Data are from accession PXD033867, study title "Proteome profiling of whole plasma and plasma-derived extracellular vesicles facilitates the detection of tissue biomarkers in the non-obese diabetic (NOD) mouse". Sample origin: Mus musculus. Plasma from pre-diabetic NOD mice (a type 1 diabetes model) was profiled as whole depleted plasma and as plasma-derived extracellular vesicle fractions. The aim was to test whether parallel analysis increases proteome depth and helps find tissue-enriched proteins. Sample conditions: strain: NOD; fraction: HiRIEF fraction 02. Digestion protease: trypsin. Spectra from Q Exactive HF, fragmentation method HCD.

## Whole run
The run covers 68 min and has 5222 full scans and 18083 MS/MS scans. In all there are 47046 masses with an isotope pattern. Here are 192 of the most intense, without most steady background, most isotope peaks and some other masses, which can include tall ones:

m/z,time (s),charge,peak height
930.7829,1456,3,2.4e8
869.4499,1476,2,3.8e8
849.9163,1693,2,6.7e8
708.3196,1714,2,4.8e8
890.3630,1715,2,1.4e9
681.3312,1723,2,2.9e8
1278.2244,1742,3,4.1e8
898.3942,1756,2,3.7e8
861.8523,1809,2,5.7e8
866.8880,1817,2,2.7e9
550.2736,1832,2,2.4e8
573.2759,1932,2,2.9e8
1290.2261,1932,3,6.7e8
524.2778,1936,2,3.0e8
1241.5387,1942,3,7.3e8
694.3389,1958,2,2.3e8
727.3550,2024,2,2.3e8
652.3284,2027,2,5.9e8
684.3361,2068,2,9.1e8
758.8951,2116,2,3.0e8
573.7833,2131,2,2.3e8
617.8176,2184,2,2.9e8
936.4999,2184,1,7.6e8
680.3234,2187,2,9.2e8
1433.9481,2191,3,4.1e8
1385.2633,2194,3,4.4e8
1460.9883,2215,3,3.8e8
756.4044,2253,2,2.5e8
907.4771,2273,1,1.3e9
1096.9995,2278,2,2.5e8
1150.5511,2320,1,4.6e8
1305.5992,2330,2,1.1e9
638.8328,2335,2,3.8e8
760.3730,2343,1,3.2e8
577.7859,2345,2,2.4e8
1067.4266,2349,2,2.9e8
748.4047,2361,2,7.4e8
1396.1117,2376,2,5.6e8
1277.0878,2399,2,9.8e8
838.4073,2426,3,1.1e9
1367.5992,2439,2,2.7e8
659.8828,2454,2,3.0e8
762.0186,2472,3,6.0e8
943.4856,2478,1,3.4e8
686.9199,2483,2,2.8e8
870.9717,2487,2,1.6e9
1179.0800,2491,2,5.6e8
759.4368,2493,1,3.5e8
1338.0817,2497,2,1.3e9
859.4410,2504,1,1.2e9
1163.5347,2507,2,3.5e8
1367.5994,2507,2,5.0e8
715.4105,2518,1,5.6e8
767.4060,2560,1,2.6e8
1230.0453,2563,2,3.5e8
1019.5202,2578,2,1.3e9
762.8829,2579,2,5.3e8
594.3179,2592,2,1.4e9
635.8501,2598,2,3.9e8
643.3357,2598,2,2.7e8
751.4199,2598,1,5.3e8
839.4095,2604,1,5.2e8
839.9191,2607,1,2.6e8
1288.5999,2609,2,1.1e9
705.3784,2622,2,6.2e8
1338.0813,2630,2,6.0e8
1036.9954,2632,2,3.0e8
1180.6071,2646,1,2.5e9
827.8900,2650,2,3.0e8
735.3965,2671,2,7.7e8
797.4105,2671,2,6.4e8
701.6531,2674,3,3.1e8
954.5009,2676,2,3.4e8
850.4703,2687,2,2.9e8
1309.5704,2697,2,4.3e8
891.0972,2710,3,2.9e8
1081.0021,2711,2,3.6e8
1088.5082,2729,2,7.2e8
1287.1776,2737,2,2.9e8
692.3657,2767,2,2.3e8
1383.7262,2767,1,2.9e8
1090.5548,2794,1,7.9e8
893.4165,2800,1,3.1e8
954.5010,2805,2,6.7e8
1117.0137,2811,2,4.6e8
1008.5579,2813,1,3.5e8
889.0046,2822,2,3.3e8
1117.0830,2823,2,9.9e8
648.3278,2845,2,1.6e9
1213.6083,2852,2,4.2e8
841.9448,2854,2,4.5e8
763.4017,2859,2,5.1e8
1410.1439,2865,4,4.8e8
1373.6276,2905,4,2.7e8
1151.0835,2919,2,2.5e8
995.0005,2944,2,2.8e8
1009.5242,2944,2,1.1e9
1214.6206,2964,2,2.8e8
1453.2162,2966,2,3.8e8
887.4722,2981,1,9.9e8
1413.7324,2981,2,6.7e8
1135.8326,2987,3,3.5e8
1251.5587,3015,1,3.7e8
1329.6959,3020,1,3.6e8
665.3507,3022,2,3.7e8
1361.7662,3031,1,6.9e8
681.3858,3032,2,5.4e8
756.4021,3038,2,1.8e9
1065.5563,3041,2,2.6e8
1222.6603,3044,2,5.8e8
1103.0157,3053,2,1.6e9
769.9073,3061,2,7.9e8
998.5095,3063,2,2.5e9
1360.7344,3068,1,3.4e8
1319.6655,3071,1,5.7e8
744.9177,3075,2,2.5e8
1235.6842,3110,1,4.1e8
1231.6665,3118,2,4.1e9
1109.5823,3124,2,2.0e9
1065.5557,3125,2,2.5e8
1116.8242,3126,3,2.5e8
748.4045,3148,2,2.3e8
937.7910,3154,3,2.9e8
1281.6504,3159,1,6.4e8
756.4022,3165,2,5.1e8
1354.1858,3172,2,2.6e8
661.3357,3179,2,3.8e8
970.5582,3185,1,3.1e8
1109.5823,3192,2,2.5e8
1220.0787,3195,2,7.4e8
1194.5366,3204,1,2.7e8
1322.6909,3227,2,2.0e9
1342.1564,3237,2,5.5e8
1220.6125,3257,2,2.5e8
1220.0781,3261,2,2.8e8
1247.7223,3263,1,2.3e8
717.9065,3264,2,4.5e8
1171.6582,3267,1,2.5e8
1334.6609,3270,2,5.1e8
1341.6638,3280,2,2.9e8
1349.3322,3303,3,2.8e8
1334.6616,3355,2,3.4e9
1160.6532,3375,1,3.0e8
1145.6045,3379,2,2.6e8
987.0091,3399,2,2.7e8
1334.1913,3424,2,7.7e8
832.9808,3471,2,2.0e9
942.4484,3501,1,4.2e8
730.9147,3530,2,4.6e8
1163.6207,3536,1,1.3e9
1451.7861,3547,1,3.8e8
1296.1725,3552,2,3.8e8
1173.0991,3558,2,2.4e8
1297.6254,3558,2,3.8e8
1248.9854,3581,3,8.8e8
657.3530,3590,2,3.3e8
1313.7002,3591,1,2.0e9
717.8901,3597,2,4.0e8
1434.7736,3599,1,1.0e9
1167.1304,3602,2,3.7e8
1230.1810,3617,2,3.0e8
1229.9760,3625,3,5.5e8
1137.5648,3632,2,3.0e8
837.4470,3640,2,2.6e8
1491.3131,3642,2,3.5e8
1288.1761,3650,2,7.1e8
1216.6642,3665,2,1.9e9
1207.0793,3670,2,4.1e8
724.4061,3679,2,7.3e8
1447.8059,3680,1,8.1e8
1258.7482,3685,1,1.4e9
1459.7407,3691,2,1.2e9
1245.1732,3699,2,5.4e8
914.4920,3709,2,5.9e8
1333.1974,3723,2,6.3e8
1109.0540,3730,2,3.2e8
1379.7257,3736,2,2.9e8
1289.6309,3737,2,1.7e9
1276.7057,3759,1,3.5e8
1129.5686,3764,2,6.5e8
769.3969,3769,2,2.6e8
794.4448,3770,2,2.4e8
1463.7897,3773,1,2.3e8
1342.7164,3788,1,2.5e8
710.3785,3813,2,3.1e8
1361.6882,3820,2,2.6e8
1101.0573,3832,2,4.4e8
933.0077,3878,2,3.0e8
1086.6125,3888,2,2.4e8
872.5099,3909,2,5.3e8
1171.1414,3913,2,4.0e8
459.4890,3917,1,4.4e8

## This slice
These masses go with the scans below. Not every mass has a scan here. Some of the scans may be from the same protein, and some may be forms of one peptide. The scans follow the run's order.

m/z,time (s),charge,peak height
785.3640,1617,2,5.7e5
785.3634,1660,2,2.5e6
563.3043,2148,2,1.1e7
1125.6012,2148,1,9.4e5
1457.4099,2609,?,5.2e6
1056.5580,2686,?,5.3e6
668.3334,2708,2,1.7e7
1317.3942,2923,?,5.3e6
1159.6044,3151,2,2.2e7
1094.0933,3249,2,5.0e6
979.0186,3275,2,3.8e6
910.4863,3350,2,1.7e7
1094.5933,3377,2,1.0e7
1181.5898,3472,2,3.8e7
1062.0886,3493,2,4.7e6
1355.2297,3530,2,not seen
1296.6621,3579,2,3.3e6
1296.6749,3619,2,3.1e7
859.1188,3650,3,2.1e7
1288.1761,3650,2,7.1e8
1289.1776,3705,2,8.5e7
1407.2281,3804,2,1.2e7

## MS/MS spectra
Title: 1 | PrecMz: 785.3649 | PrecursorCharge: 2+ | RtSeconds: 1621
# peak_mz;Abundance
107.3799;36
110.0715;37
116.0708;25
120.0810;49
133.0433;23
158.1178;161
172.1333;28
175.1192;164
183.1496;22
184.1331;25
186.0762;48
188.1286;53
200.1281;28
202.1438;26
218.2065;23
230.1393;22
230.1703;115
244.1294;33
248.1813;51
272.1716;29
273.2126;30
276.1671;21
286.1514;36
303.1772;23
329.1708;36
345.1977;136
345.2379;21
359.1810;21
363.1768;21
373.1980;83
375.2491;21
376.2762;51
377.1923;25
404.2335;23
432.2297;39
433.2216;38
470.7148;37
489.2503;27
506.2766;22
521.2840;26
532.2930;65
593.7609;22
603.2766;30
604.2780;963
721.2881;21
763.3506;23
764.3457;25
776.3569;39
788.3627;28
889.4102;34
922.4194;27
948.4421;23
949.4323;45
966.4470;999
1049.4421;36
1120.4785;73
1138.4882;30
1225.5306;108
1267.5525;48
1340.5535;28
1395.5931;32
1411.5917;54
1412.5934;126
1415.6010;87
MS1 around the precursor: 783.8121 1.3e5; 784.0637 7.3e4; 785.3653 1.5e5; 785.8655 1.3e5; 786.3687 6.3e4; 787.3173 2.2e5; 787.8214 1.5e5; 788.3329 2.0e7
Labelled peaks:
mz,ion
175.1192,y1
303.1772,y2
521.2840,y4
966.4470,y8
1138.4882,y10
1225.5306,y11
345.1977,b1
432.2297,b2
489.2503,b3
604.2780,b4
788.3627,b6
889.4102,b7
1049.4421,b8
1120.4785,b9
1267.5525,b10
286.1514,y2-17
433.2216,y3-17
764.3457,y6-18
948.4421,y8-18
404.2335,a2
776.3569,precursor-18^2
120.0810,immonium F
133.0433,immonium C(cam)
230.1703,intact tag
Top candidate: (tmt)-DSGDPSTC(cam)AFQR
Est. probability: 99%

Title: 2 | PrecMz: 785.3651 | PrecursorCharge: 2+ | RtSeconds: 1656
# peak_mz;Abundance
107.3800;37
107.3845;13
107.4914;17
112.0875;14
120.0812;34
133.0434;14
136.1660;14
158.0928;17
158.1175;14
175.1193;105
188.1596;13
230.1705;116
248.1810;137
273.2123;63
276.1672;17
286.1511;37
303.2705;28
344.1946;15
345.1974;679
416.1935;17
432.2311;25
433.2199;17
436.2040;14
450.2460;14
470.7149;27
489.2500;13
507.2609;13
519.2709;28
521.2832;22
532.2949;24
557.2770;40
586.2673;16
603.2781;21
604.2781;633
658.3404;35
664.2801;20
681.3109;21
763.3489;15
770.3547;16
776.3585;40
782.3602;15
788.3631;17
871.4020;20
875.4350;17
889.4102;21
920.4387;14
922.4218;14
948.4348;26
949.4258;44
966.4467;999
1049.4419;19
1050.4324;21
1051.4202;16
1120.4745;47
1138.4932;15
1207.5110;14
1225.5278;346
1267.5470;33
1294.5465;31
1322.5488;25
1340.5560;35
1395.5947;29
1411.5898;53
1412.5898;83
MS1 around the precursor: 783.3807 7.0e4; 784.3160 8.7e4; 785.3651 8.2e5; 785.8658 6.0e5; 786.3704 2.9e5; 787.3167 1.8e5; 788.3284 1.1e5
The same precursor as scan 1. Shared peaks include scan 1's b8, b9, b10, y1, y4, y8, y10 and y11.
Labelled peaks:
mz,ion
175.1193,y1
450.2460,y3
521.2832,y4
681.3109,y5
782.3602,y6
966.4467,y8
1138.4932,y10
1225.5278,y11
345.1974,b1
432.2311,b2
489.2500,b3
604.2781,b4
788.3631,b6
889.4102,b7
1049.4419,b8
1120.4745,b9
1267.5470,b10
1395.5947,b11
158.0928,y1-17
286.1511,y2-17
433.2199,y3-17
948.4348,y8-18
949.4258,y8-17
1207.5110,y11-18
586.2673,b4-18
770.3547,b6-18
871.4020,b7-18
776.3585,precursor-18^2
664.2801,internal PSTC(cam)AF
112.0875,immonium R-17
120.0812,immonium F
133.0434,immonium C(cam)
230.1705,intact tag
Top candidate: (tmt)-DSGDPSTC(cam)AFQR
Est. probability: 99%

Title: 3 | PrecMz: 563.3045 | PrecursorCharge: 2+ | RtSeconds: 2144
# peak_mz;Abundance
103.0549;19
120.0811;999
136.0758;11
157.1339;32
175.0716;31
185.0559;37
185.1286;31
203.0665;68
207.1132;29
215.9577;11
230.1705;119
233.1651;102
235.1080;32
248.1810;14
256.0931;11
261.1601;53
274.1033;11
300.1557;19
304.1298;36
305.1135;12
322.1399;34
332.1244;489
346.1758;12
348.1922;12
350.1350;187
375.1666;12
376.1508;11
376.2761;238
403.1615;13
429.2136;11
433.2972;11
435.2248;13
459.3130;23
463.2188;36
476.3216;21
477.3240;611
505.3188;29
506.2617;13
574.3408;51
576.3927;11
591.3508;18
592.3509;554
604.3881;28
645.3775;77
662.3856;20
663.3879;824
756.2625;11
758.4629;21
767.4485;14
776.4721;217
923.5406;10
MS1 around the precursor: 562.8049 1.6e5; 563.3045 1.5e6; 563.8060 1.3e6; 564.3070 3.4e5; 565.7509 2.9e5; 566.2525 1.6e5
Labelled peaks:
mz,ion
376.2761,y1
477.3240,y2
592.3509,y3
663.3879,y4
776.4721,y5
923.5406,y6
203.0665,b2
350.1350,b3
463.2188,b4
459.3130,y2-18
574.3408,y3-18
645.3775,y4-18
758.4629,y5-18
185.0559,b2-18
332.1244,b3-18
175.0716,a2
322.1399,a3
435.2248,a4
157.1339,internal LA-28
185.1286,internal LA
207.1132,internal SF-28
233.1651,internal FL-28
235.1080,internal SF
261.1601,internal FL
300.1557,internal LAD
348.1922,internal SFL
120.0811,immonium F
230.1705,intact tag
Top candidate: DSFLADTK(tmt)
Est. probability: 99%

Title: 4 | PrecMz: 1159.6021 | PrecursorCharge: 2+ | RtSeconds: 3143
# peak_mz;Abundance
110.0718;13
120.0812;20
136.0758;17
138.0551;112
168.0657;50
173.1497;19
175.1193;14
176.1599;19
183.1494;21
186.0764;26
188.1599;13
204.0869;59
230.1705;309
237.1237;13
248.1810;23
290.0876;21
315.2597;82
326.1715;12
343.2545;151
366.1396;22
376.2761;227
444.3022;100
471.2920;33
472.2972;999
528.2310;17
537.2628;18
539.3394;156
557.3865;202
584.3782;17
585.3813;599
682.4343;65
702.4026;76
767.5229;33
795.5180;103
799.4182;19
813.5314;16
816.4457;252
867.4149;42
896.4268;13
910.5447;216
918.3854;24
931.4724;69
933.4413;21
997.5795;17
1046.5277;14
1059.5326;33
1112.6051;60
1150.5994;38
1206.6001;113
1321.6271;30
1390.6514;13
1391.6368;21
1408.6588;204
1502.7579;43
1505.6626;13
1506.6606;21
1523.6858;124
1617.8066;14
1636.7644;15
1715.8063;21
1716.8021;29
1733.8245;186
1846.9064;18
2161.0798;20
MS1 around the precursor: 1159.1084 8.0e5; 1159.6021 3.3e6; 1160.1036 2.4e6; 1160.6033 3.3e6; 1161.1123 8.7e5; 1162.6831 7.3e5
Labelled peaks:
mz,ion
376.2761,y1
539.3394,y2
702.4026,y3
816.4457,y4
931.4724,y5
1059.5326,y6
1206.6001,y7
1321.6271,y8
1408.6588,y9
1523.6858,y10
1636.7644,y11
1733.8245,y12
867.4149,y12^2
1846.9064,y13
343.2545,b1
472.2972,b2
585.3813,b3
682.4343,b4
795.5180,b5
910.5447,b6
997.5795,b7
1112.6051,b8
1502.7579,b11
799.4182,y4-17
1390.6514,y9-18
1391.6368,y9-17
1505.6626,y10-18
1506.6606,y10-17
1715.8063,y12-18
1716.8021,y12-17
315.2597,a1
444.3022,a2
557.3865,a3
767.5229,a5
1150.5994,precursor-18^2
326.1715,internal PLN(deam)
528.2310,internal PLN(deam)SD
120.0812,immonium F
136.0758,immonium Y
230.1705,intact tag
Top candidate: (tmt)-LEIPLN(deam)SDFQDNYYK(tmt)
Est. probability: 99%

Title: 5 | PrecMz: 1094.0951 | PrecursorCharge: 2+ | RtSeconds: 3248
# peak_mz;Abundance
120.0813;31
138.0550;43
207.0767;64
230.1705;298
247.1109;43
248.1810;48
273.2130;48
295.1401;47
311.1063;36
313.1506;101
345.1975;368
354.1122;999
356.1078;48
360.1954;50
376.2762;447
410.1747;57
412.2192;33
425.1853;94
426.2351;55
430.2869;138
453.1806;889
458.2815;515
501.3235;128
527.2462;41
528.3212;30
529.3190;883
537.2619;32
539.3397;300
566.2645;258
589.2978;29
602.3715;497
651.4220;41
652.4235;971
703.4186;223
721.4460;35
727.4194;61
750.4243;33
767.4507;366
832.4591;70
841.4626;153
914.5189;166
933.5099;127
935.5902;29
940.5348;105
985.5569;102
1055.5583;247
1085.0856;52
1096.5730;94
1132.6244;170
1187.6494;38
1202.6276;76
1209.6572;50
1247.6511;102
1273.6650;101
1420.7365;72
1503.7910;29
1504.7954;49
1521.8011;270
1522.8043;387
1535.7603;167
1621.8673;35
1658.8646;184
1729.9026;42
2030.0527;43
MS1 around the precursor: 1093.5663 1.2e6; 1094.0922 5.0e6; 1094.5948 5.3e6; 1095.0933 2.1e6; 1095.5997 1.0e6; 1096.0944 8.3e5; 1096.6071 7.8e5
Labelled peaks:
mz,ion
376.2762,y1
539.3397,y2
652.4235,y3
767.4507,y4
914.5189,y5
985.5569,y6
1132.6244,y7
1247.6511,y8
1658.8646,y12
1729.9026,y13
345.1975,b1
458.2815,b2
529.3190,b3
727.4194,b5
841.4626,b6
940.5348,b7
1055.5583,b8
1202.6276,b9
1273.6650,b10
1420.7365,b11
1535.7603,b12
750.4243,y4-17
430.2869,a2
501.3235,a3
1085.0856,precursor-18^2
295.1401,internal PTN-18
313.1506,internal PTN
412.2192,internal PTNV
527.2462,internal PTNVD
120.0813,immonium F
230.1705,intact tag
Top candidate: (tmt)-DLAPTNVDFAFN(deam)LYK(tmt)
Est. probability: 99%

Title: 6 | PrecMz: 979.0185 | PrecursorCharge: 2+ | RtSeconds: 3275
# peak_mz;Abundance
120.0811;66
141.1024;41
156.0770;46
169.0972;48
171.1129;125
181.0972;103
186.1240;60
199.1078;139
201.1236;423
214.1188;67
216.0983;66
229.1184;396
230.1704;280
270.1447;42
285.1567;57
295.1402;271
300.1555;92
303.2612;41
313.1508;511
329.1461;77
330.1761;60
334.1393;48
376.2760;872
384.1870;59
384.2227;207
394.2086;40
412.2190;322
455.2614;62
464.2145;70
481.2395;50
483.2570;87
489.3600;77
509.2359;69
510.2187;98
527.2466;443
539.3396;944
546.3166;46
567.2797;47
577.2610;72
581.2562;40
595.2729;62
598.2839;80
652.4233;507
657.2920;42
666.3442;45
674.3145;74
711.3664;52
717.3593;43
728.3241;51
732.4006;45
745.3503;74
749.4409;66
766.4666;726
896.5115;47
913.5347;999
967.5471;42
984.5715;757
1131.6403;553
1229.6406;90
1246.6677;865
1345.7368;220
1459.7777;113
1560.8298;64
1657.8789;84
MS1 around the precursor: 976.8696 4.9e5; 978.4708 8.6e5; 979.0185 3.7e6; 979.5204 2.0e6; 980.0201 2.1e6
Relative to scan 5, this peptide measures about 230.15 Da lighter. Recurring here: that scan's y1, y2 and y3.
Labelled peaks:
mz,ion
376.2760,y1
539.3396,y2
652.4233,y3
766.4666,y4
913.5347,y5
984.5715,y6
1131.6403,y7
1246.6677,y8
1345.7368,y9
1459.7777,y10
1560.8298,y11
1657.8789,y12
229.1184,b2
300.1555,b3
711.3664,b7
749.4409,y4-17
896.5115,y5-17
967.5471,y6-17
1229.6406,y8-17
595.2729,b6-17
201.1236,a2
141.1024,internal AP-28
169.0972,internal AP
171.1129,internal PT-28
181.0972,internal PT-18
186.1240,internal NV-28
199.1078,internal PT
214.1188,internal NV
216.0983,internal TN
270.1447,internal APT
295.1402,internal PTN-18
313.1508,internal PTN
329.1461,internal NVD
334.1393,internal DFA
384.1870,internal APTN
412.2190,internal PTNV
527.2466,internal PTNVD
674.3145,internal PTNVDF
120.0811,immonium F
230.1704,intact tag
Top candidate: DLAPTNVDFAFNLYK(tmt)
Est. probability: 99%

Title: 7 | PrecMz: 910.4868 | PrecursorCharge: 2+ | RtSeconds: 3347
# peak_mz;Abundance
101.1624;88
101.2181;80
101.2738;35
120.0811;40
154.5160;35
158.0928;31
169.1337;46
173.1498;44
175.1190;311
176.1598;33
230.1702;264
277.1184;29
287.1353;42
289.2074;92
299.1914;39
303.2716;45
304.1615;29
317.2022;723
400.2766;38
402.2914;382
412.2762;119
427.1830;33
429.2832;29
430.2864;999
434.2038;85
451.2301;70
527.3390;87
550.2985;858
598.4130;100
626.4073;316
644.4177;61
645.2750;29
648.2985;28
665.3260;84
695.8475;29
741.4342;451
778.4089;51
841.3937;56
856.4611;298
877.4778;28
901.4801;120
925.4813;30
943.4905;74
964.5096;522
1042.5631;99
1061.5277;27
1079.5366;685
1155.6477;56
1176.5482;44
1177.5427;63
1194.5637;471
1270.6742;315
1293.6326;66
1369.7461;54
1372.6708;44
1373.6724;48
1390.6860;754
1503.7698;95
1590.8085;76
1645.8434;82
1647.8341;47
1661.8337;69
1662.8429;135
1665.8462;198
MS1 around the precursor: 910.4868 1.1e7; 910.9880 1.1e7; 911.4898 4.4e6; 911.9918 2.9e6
Labelled peaks:
mz,ion
175.1190,y1
304.1615,y2
451.2301,y3
550.2985,y4
665.3260,y5
778.4089,y6
877.4778,y7
964.5096,y8
1079.5366,y9
1194.5637,y10
1293.6326,y11
1390.6860,y12
695.8475,y12^2
1503.7698,y13
317.2022,b1
430.2864,b2
527.3390,b3
626.4073,b4
741.4342,b5
856.4611,b6
943.4905,b7
1042.5631,b8
1155.6477,b9
1270.6742,b10
1369.7461,b11
1645.8434,b13
158.0928,y1-17
287.1353,y2-17
434.2038,y3-17
648.2985,y5-17
1061.5277,y9-18
1176.5482,y10-18
1177.5427,y10-17
1372.6708,y12-18
412.2762,b2-18
925.4813,b7-18
289.2074,a1
402.2914,a2
598.4130,a4
901.4801,precursor-18^2
277.1184,internal FE
427.1830,internal PVN(deam)D
120.0811,immonium F
230.1702,intact tag
1373.6724,y12-18 13C
Top candidate: (tmt)-SLPVN(deam)DSVLDVFER
Est. probability: 99%

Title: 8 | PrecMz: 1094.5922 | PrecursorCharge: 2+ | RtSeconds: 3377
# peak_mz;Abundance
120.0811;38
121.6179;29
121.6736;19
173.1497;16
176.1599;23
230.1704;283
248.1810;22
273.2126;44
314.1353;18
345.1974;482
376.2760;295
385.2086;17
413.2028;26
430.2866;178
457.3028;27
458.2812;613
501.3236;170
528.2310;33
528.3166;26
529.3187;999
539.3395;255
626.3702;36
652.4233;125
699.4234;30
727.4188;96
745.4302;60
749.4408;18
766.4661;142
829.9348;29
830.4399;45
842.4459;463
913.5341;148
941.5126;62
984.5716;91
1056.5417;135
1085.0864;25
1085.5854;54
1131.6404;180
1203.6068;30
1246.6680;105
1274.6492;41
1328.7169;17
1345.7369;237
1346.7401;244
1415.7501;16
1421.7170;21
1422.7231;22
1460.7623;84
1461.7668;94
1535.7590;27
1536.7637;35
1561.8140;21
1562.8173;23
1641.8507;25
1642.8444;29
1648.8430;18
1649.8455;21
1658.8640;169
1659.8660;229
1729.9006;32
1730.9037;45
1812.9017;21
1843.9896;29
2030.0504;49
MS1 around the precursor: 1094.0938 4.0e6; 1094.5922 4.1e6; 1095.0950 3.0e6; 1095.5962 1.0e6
Labelled peaks:
mz,ion
376.2760,y1
539.3395,y2
652.4233,y3
766.4661,y4
913.5341,y5
984.5716,y6
1131.6404,y7
1246.6680,y8
1345.7369,y9
1460.7623,y10
1561.8140,y11
1658.8640,y12
829.9348,y12^2
1729.9006,y13
345.1974,b1
458.2812,b2
529.3187,b3
626.3702,b4
727.4188,b5
842.4459,b6
941.5126,b7
1056.5417,b8
1203.6068,b9
1274.6492,b10
1421.7170,b11
1535.7590,b12
1648.8430,b13
749.4408,y4-17
1328.7169,y9-17
1641.8507,y12-17
430.2866,a2
501.3236,a3
699.4234,a5
1085.0864,precursor-18^2
1085.5854,precursor-17^2
314.1353,internal PTN(deam)
413.2028,internal PTN(deam)V
528.2310,internal PTN(deam)VD
120.0811,immonium F
230.1704,intact tag
830.4399,y12^2 13C
1346.7401,y9 13C
1422.7231,b11 13C
1461.7668,y10 13C
1536.7637,b12 13C
1562.8173,y11 13C
1642.8444,y12-17 13C
1649.8455,b13 13C
1659.8660,y12 13C
1730.9037,y13 13C
Top candidate: (tmt)-DLAPTN(deam)VDFAFNLYK(tmt) picked at isotope +1
Est. probability: 90%

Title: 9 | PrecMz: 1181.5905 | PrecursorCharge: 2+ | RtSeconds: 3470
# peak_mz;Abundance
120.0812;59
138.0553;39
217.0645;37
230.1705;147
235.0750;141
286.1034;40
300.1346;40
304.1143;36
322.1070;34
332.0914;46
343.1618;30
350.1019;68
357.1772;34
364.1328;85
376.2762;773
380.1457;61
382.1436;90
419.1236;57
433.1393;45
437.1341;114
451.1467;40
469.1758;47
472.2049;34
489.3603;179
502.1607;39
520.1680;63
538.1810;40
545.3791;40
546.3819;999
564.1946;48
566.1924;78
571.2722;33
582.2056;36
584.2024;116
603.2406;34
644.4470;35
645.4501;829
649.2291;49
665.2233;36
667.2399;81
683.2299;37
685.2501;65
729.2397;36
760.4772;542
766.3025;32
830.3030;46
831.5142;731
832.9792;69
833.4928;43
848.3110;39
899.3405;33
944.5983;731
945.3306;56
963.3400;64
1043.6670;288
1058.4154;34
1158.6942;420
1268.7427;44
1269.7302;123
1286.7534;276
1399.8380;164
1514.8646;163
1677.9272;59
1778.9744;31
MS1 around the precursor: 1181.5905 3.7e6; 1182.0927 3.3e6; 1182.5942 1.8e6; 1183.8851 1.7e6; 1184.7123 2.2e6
Labelled peaks:
mz,ion
376.2762,y1
489.3603,y2
546.3819,y3
645.4501,y4
760.4772,y5
831.5142,y6
944.5983,y7
1043.6670,y8
1158.6942,y9
1286.7534,y10
1399.8380,y11
1514.8646,y12
1677.9272,y13
1778.9744,y14
382.1436,b3
469.1758,b4
584.2024,b5
685.2501,b6
848.3110,b7
963.3400,b8
1268.7427,y10-18
1269.7302,y10-17
364.1328,b3-18
566.1924,b5-18
667.2399,b6-18
830.3030,b7-18
899.3405,b8-64
945.3306,b8-18
1058.4154,b9-18
217.0645,internal SM(ox)-18
235.0750,internal SM(ox)
286.1034,internal SDT-18
304.1143,internal SDT
322.1070,internal SM(ox)S
332.0914,internal M(ox)SD-18
343.1618,internal QDV
350.1019,internal M(ox)SD
357.1772,internal DLQ
380.1457,internal DTY
437.1341,internal SM(ox)SD
451.1467,internal M(ox)SDT
472.2049,internal DLQD
120.0812,immonium F
230.1705,intact tag
Top candidate: FSM(ox)SDTYDLQDVLADVGIK(tmt)
Est. probability: 99%

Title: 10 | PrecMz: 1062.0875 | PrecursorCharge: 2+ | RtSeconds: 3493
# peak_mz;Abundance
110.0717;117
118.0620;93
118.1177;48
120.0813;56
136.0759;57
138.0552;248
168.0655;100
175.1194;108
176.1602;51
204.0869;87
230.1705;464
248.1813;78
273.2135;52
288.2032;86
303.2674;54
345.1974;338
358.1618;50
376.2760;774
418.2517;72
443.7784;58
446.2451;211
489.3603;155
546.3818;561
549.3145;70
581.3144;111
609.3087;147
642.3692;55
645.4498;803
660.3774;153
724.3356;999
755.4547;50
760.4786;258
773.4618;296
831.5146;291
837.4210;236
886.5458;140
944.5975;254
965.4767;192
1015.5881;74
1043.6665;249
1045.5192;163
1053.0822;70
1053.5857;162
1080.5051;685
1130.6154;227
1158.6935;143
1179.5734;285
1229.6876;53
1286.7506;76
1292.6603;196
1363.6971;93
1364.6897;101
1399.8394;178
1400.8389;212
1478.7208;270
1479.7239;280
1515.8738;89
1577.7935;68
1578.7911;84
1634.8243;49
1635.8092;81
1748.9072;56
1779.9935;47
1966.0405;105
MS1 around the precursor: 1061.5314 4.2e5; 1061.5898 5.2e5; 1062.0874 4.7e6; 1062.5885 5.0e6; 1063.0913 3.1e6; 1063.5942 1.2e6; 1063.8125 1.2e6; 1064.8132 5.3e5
Against scan 9, this peptide measures about 239.01 Da lighter. Recurring here: that scan's y4, y5, y6, y7, y8, y9, y10 and y11. Moved by the same mass: that scan's b5 to 345.1974 (b1 here), b6 to 446.2451 (b2 here), b7 to 609.3087 (b3 here), b8 to 724.3356 (b4 here).
Labelled peaks:
mz,ion
376.2760,y1
489.3603,y2
546.3818,y3
645.4498,y4
760.4786,y5
831.5146,y6
944.5975,y7
1043.6665,y8
1158.6935,y9
1286.7506,y10
1399.8394,y11
345.1974,b1
446.2451,b2
609.3087,b3
724.3356,b4
837.4210,b5
965.4767,b6
1080.5051,b7
1179.5734,b8
1292.6603,b9
1363.6971,b10
1478.7208,b11
1577.7935,b12
1634.8243,b13
418.2517,a2
581.3144,a3
1053.0822,precursor-18^2
136.0759,immonium Y
230.1705,intact tag
1053.5857,precursor-18^2 13C
1364.6897,b10 13C
1400.8389,y11 13C
1479.7239,b11 13C
1578.7911,b12 13C
Top candidate: (tmt)-DTYDLQDVLADVGIK(tmt)
Est. probability: 99%

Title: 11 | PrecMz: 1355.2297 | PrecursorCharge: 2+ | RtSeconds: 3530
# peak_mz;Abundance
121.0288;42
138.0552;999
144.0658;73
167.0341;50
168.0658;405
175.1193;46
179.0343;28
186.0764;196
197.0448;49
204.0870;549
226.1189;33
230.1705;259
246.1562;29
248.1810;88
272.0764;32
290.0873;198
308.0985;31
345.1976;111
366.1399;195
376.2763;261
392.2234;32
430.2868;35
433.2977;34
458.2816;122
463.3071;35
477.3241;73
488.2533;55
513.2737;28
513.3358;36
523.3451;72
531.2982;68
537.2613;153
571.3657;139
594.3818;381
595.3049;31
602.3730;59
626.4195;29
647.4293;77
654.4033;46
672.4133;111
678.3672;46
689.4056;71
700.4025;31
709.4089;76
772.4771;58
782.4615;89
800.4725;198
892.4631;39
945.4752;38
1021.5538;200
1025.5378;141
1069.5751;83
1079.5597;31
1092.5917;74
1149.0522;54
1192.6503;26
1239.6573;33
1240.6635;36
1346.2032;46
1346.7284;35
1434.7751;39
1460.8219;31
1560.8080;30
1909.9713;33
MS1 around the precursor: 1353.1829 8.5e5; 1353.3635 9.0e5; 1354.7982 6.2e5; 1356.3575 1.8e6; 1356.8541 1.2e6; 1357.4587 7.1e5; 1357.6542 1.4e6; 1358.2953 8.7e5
Labelled peaks:
mz,ion
376.2763,y1
523.3451,y2
594.3818,y3
709.4089,y4
1021.5538,y7
1092.5917,y8
1239.6573,y9
345.1976,b1
458.2816,b2
571.3657,b3
672.4133,b4
800.4725,b5
1069.5751,b8
654.4033,b4-18
782.4615,b5-18
430.2868,a2
772.4771,a5
1346.2032,precursor-17^2
230.1705,intact tag
1240.6635,y9 13C
Top candidate: (tmt)-DLLTQPGDWTLFAPTNDAFK(tmt) picked at isotope +1
Est. probability: 99%

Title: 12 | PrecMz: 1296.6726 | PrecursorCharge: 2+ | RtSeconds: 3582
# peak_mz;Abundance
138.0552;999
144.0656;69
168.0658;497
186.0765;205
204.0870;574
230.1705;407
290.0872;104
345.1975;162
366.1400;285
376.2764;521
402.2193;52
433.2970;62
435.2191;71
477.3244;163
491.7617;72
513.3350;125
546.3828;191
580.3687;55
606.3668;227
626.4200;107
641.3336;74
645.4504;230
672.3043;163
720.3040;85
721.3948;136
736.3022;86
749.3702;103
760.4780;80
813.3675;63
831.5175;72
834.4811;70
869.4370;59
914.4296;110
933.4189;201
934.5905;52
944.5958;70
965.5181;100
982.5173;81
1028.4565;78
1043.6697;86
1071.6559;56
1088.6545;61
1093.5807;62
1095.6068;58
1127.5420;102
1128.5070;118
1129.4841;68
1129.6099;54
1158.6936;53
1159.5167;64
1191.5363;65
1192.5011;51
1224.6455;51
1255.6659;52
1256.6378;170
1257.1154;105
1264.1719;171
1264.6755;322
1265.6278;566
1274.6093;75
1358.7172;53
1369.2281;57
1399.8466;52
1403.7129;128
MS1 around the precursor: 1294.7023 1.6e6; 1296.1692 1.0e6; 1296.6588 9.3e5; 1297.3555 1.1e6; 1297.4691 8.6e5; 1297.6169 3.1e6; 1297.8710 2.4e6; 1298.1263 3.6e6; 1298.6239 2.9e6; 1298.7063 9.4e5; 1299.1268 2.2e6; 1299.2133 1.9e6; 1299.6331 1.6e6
Labelled peaks:
mz,ion
376.2764,y1
546.3828,y3
645.4504,y4
760.4780,y5
831.5175,y6
944.5958,y7
1043.6697,y8
1158.6936,y9
1399.8466,y11
813.3675,b5
1192.5011,b8
982.5173,y16-17^2
749.3702,b5-64
1128.5070,b8-64
1264.1719,precursor-64^2
230.1705,intact tag
1264.6755,precursor-64^2 13C
Top candidate: (tmt)-FSM(ox)SDTYDLQDVLADVGIK(tmt) picked at isotope +1
Est. probability: 99%

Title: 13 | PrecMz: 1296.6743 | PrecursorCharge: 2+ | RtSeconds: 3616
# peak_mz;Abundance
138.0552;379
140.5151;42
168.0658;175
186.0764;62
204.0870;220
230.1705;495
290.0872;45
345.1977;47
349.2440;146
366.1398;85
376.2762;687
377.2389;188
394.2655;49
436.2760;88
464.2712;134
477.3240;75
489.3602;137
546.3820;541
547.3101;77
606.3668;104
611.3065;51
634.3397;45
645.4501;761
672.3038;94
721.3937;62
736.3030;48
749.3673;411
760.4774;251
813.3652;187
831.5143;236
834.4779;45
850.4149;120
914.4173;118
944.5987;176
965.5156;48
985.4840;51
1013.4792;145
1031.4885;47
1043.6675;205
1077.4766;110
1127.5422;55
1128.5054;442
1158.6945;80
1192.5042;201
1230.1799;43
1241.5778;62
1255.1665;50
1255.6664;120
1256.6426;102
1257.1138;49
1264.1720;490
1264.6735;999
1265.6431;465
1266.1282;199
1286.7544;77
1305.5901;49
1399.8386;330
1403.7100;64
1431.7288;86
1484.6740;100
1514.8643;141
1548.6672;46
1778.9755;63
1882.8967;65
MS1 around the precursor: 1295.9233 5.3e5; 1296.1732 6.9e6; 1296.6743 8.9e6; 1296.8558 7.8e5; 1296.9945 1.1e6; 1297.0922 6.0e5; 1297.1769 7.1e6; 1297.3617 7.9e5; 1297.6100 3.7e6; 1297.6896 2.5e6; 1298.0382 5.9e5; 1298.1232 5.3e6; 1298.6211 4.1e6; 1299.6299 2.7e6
Labelled peaks:
mz,ion
376.2762,y1
489.3602,y2
546.3820,y3
645.4501,y4
760.4774,y5
831.5143,y6
944.5987,y7
1043.6675,y8
1158.6945,y9
1286.7544,y10
1399.8386,y11
1514.8643,y12
1778.9755,y14
377.2389,b1
464.2712,b2
611.3065,b3
813.3652,b5
914.4173,b6
1077.4766,b7
1192.5042,b8
1305.5901,b9
1548.6672,b11
547.3101,b3-64
634.3397,b4-64
749.3673,b5-64
850.4149,b6-64
1013.4792,b7-64
1128.5054,b8-64
1484.6740,b11-64
1882.8967,b15-64
349.2440,a1
436.2760,a2
1264.1720,precursor-64^2
230.1705,intact tag
1264.6735,precursor-64^2 13C
Top candidate: (tmt)-FSM(ox)SDTYDLQDVLADVGIK(tmt) picked at isotope +1
Est. probability: 99%

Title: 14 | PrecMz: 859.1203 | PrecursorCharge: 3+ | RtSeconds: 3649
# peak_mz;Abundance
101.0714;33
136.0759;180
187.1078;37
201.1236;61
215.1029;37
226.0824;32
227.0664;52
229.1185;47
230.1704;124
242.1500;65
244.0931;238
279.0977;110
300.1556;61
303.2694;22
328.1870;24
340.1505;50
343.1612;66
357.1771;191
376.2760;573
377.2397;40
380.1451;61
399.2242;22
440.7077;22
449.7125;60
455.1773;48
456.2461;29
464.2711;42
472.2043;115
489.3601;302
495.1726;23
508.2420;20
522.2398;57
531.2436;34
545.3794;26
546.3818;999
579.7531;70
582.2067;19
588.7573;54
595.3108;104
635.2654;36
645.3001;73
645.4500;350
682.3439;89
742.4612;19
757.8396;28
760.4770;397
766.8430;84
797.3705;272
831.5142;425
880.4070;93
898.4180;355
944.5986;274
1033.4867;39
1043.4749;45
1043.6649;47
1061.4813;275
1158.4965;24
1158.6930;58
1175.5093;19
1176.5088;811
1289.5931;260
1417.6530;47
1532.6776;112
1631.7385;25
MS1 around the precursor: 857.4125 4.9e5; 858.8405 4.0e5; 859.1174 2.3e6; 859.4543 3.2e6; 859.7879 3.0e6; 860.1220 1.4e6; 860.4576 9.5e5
Against scan 9, the neutral mass is about 213.17 Da heavier. The peaks in common include scan 9's y2, y3, y4, y5, y6, y7, y8 and y9. Moved by the same mass: scan 9's b3 to 595.3108, b4 to 682.3439, b5 to 797.3705, b6 to 898.4180, b7 to 1061.4813.
Labelled peaks:
mz,ion
376.2760,y1
489.3601,y2
546.3818,y3
645.4500,y4
760.4770,y5
831.5142,y6
944.5986,y7
1043.6649,y8
1158.6930,y9
377.2397,b1
464.2711,b2
595.3108,b3
682.3439,b4
797.3705,b5
898.4180,b6
1061.4813,b7
1176.5088,b8
1289.5931,b9
1417.6530,b10
1532.6776,b11
1631.7385,b12
742.4612,y5-18
880.4070,b6-18
1043.4749,b7-18
1158.4965,b8-18
1033.4867,a7
187.1078,internal DV-28
201.1236,internal DL-28
215.1029,internal DV
229.1185,internal DL
242.1500,internal LQ
244.0931,internal QD
279.0977,internal YD
300.1556,internal LAD
328.1870,internal DVL
343.1612,internal QDV
357.1771,internal DLQ
380.1451,internal DTY
399.2242,internal DVLA
456.2461,internal LQDV
472.2043,internal DLQD
495.1726,internal DTYD
101.0714,immonium Q
136.0759,immonium Y
230.1704,intact tag
Top candidate: (tmt)-FSMSDTYDLQDVLADVGIK(tmt)
Est. probability: 99%

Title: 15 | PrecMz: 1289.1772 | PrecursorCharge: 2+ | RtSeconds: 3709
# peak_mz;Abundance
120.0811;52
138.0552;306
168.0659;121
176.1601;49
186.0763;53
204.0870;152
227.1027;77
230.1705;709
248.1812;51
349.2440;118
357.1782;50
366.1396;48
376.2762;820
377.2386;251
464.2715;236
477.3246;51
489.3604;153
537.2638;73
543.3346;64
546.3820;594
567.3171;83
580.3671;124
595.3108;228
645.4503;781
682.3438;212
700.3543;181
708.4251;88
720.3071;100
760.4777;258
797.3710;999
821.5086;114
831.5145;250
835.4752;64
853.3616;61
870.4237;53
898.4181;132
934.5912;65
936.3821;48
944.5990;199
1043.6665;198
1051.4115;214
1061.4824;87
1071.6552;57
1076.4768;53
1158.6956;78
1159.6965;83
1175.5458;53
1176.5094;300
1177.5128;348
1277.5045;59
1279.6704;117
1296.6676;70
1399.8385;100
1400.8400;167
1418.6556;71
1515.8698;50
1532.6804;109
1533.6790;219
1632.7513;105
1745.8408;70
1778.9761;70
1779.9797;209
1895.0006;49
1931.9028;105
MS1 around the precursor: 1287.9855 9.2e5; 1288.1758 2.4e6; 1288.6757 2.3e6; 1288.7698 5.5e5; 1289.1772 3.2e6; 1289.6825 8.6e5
Labelled peaks:
mz,ion
376.2762,y1
489.3604,y2
546.3820,y3
645.4503,y4
760.4777,y5
831.5145,y6
944.5990,y7
1043.6665,y8
1158.6956,y9
1399.8385,y11
1778.9761,y14
377.2386,b1
464.2715,b2
595.3108,b3
682.3438,b4
797.3710,b5
898.4181,b6
1061.4824,b7
1176.5094,b8
1532.6804,b11
349.2440,a1
567.3171,a3
870.4237,a6
1279.6704,precursor-17^2
357.1782,internal DLQ
120.0811,immonium F
230.1705,intact tag
1159.6965,y9 13C
1177.5128,b8 13C
1400.8400,y11 13C
1533.6790,b11 13C
1779.9797,y14 13C
Top candidate: (tmt)-FSMSDTYDLQDVLADVGIK(tmt) picked at isotope +2
Est. probability: 90%
Lower-ranked matches: (tmt)-FSMSDTYDLQ(deam)DVLADVGIK(tmt) picked at isotope +1 (5%)
Deamidation and a 13C precursor both add about 1 Da.

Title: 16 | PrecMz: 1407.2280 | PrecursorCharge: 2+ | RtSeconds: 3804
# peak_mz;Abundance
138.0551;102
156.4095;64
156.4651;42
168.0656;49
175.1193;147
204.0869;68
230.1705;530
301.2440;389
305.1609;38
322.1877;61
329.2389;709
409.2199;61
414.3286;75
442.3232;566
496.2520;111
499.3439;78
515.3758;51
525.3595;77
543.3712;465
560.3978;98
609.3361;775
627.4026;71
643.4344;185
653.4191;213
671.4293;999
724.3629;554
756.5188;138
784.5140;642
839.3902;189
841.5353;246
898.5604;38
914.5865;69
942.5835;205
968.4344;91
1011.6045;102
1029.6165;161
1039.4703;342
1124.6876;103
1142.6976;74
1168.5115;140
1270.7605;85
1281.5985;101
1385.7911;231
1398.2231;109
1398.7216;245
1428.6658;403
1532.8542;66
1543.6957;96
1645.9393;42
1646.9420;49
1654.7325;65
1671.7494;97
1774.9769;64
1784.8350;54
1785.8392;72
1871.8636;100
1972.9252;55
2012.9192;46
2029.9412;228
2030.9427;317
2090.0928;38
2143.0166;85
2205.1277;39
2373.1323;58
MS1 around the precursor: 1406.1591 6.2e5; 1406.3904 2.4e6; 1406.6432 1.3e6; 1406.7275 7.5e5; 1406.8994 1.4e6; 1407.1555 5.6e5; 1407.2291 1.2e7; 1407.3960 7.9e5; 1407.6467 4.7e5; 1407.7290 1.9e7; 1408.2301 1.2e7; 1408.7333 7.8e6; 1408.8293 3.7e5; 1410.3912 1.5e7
Labelled peaks:
mz,ion
175.1193,y1
322.1877,y2
409.2199,y3
496.2520,y4
609.3361,y5
724.3629,y6
839.3902,y7
968.4344,y8
1039.4703,y9
1168.5115,y10
1281.5985,y11
1428.6658,y12
1543.6957,y13
1671.7494,y14
1784.8350,y15
1871.8636,y16
1972.9252,y17
2029.9412,y18
2143.0166,y19
329.2389,b1
442.3232,b2
543.3712,b3
671.4293,b4
784.5140,b5
841.5353,b6
942.5835,b7
1029.6165,b8
1142.6976,b9
1270.7605,b10
1385.7911,b11
1532.8542,b12
1645.9393,b13
1774.9769,b14
2090.0928,b17
2205.1277,b18
305.1609,y2-17
1654.7325,y14-17
2012.9192,y18-17
525.3595,b3-18
653.4191,b4-18
1011.6045,b8-18
1124.6876,b9-18
301.2440,a1
414.3286,a2
515.3758,a3
643.4344,a4
756.5188,a5
914.5865,a7
1398.2231,precursor-18^2
1398.7216,precursor-17^2
230.1705,intact tag
1646.9420,b13 13C
1785.8392,y15 13C
2030.9427,y18 13C
Top candidate: (tmt)-VLTQIGTSIQDFLEAEDDLSSFR
Est. probability: 99%

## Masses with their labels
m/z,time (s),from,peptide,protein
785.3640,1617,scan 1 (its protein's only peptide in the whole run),(tmt)-DSGDPSTC(cam)AFQR,Spp2 (rests on one peptide)
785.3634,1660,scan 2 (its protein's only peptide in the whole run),(tmt)-DSGDPSTC(cam)AFQR,Spp2 (rests on one peptide)
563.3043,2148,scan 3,DSFLADTK(tmt),Serpina6
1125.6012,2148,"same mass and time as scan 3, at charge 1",DSFLADTK(tmt),Serpina6
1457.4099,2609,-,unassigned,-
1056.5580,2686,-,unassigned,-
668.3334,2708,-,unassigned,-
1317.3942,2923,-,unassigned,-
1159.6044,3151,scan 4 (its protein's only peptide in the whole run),(tmt)-LEIPLN(deam)SDFQDNYYK(tmt),Csf1r (rests on one peptide)
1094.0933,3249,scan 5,(tmt)-DLAPTNVDFAFN(deam)LYK(tmt),Serpina6
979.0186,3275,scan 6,DLAPTNVDFAFNLYK(tmt),Serpina6
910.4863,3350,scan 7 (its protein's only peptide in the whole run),(tmt)-SLPVN(deam)DSVLDVFER,C8g (rests on one peptide)
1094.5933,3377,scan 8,(tmt)-DLAPTN(deam)VDFAFNLYK(tmt) picked at isotope +1,Serpina6
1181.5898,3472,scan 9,FSM(ox)SDTYDLQDVLADVGIK(tmt),Serpina6
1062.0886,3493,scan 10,(tmt)-DTYDLQDVLADVGIK(tmt),Serpina6
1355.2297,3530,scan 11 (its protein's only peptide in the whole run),(tmt)-DLLTQPGDWTLFAPTNDAFK(tmt) picked at isotope +1,Postn (rests on one peptide)
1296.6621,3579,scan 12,(tmt)-FSM(ox)SDTYDLQDVLADVGIK(tmt) picked at isotope +1,Serpina6
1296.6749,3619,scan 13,(tmt)-FSM(ox)SDTYDLQDVLADVGIK(tmt) picked at isotope +1,Serpina6
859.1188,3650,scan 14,(tmt)-FSMSDTYDLQDVLADVGIK(tmt),Serpina6
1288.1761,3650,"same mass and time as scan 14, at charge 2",(tmt)-FSMSDTYDLQDVLADVGIK(tmt),Serpina6
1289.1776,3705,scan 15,(tmt)-FSMSDTYDLQDVLADVGIK(tmt) picked at isotope +2,Serpina6
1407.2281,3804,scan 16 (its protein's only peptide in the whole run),(tmt)-VLTQIGTSIQDFLEAEDDLSSFR,Postn (rests on one peptide)

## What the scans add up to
- Scans 3, 5, 6, 8, 9, 10, 12, 13, 14 and 15: 4 peptides of Corticosteroid-binding globulin (Serpina6, Q06770). These scans cover residues 33-47, 134-141 and 297-315 of its 397 residues.
- Scans 11 and 16: 2 peptides of Periostin (Postn, Q62009). These scans cover residues 231-253 and 525-544 of its 838 residues.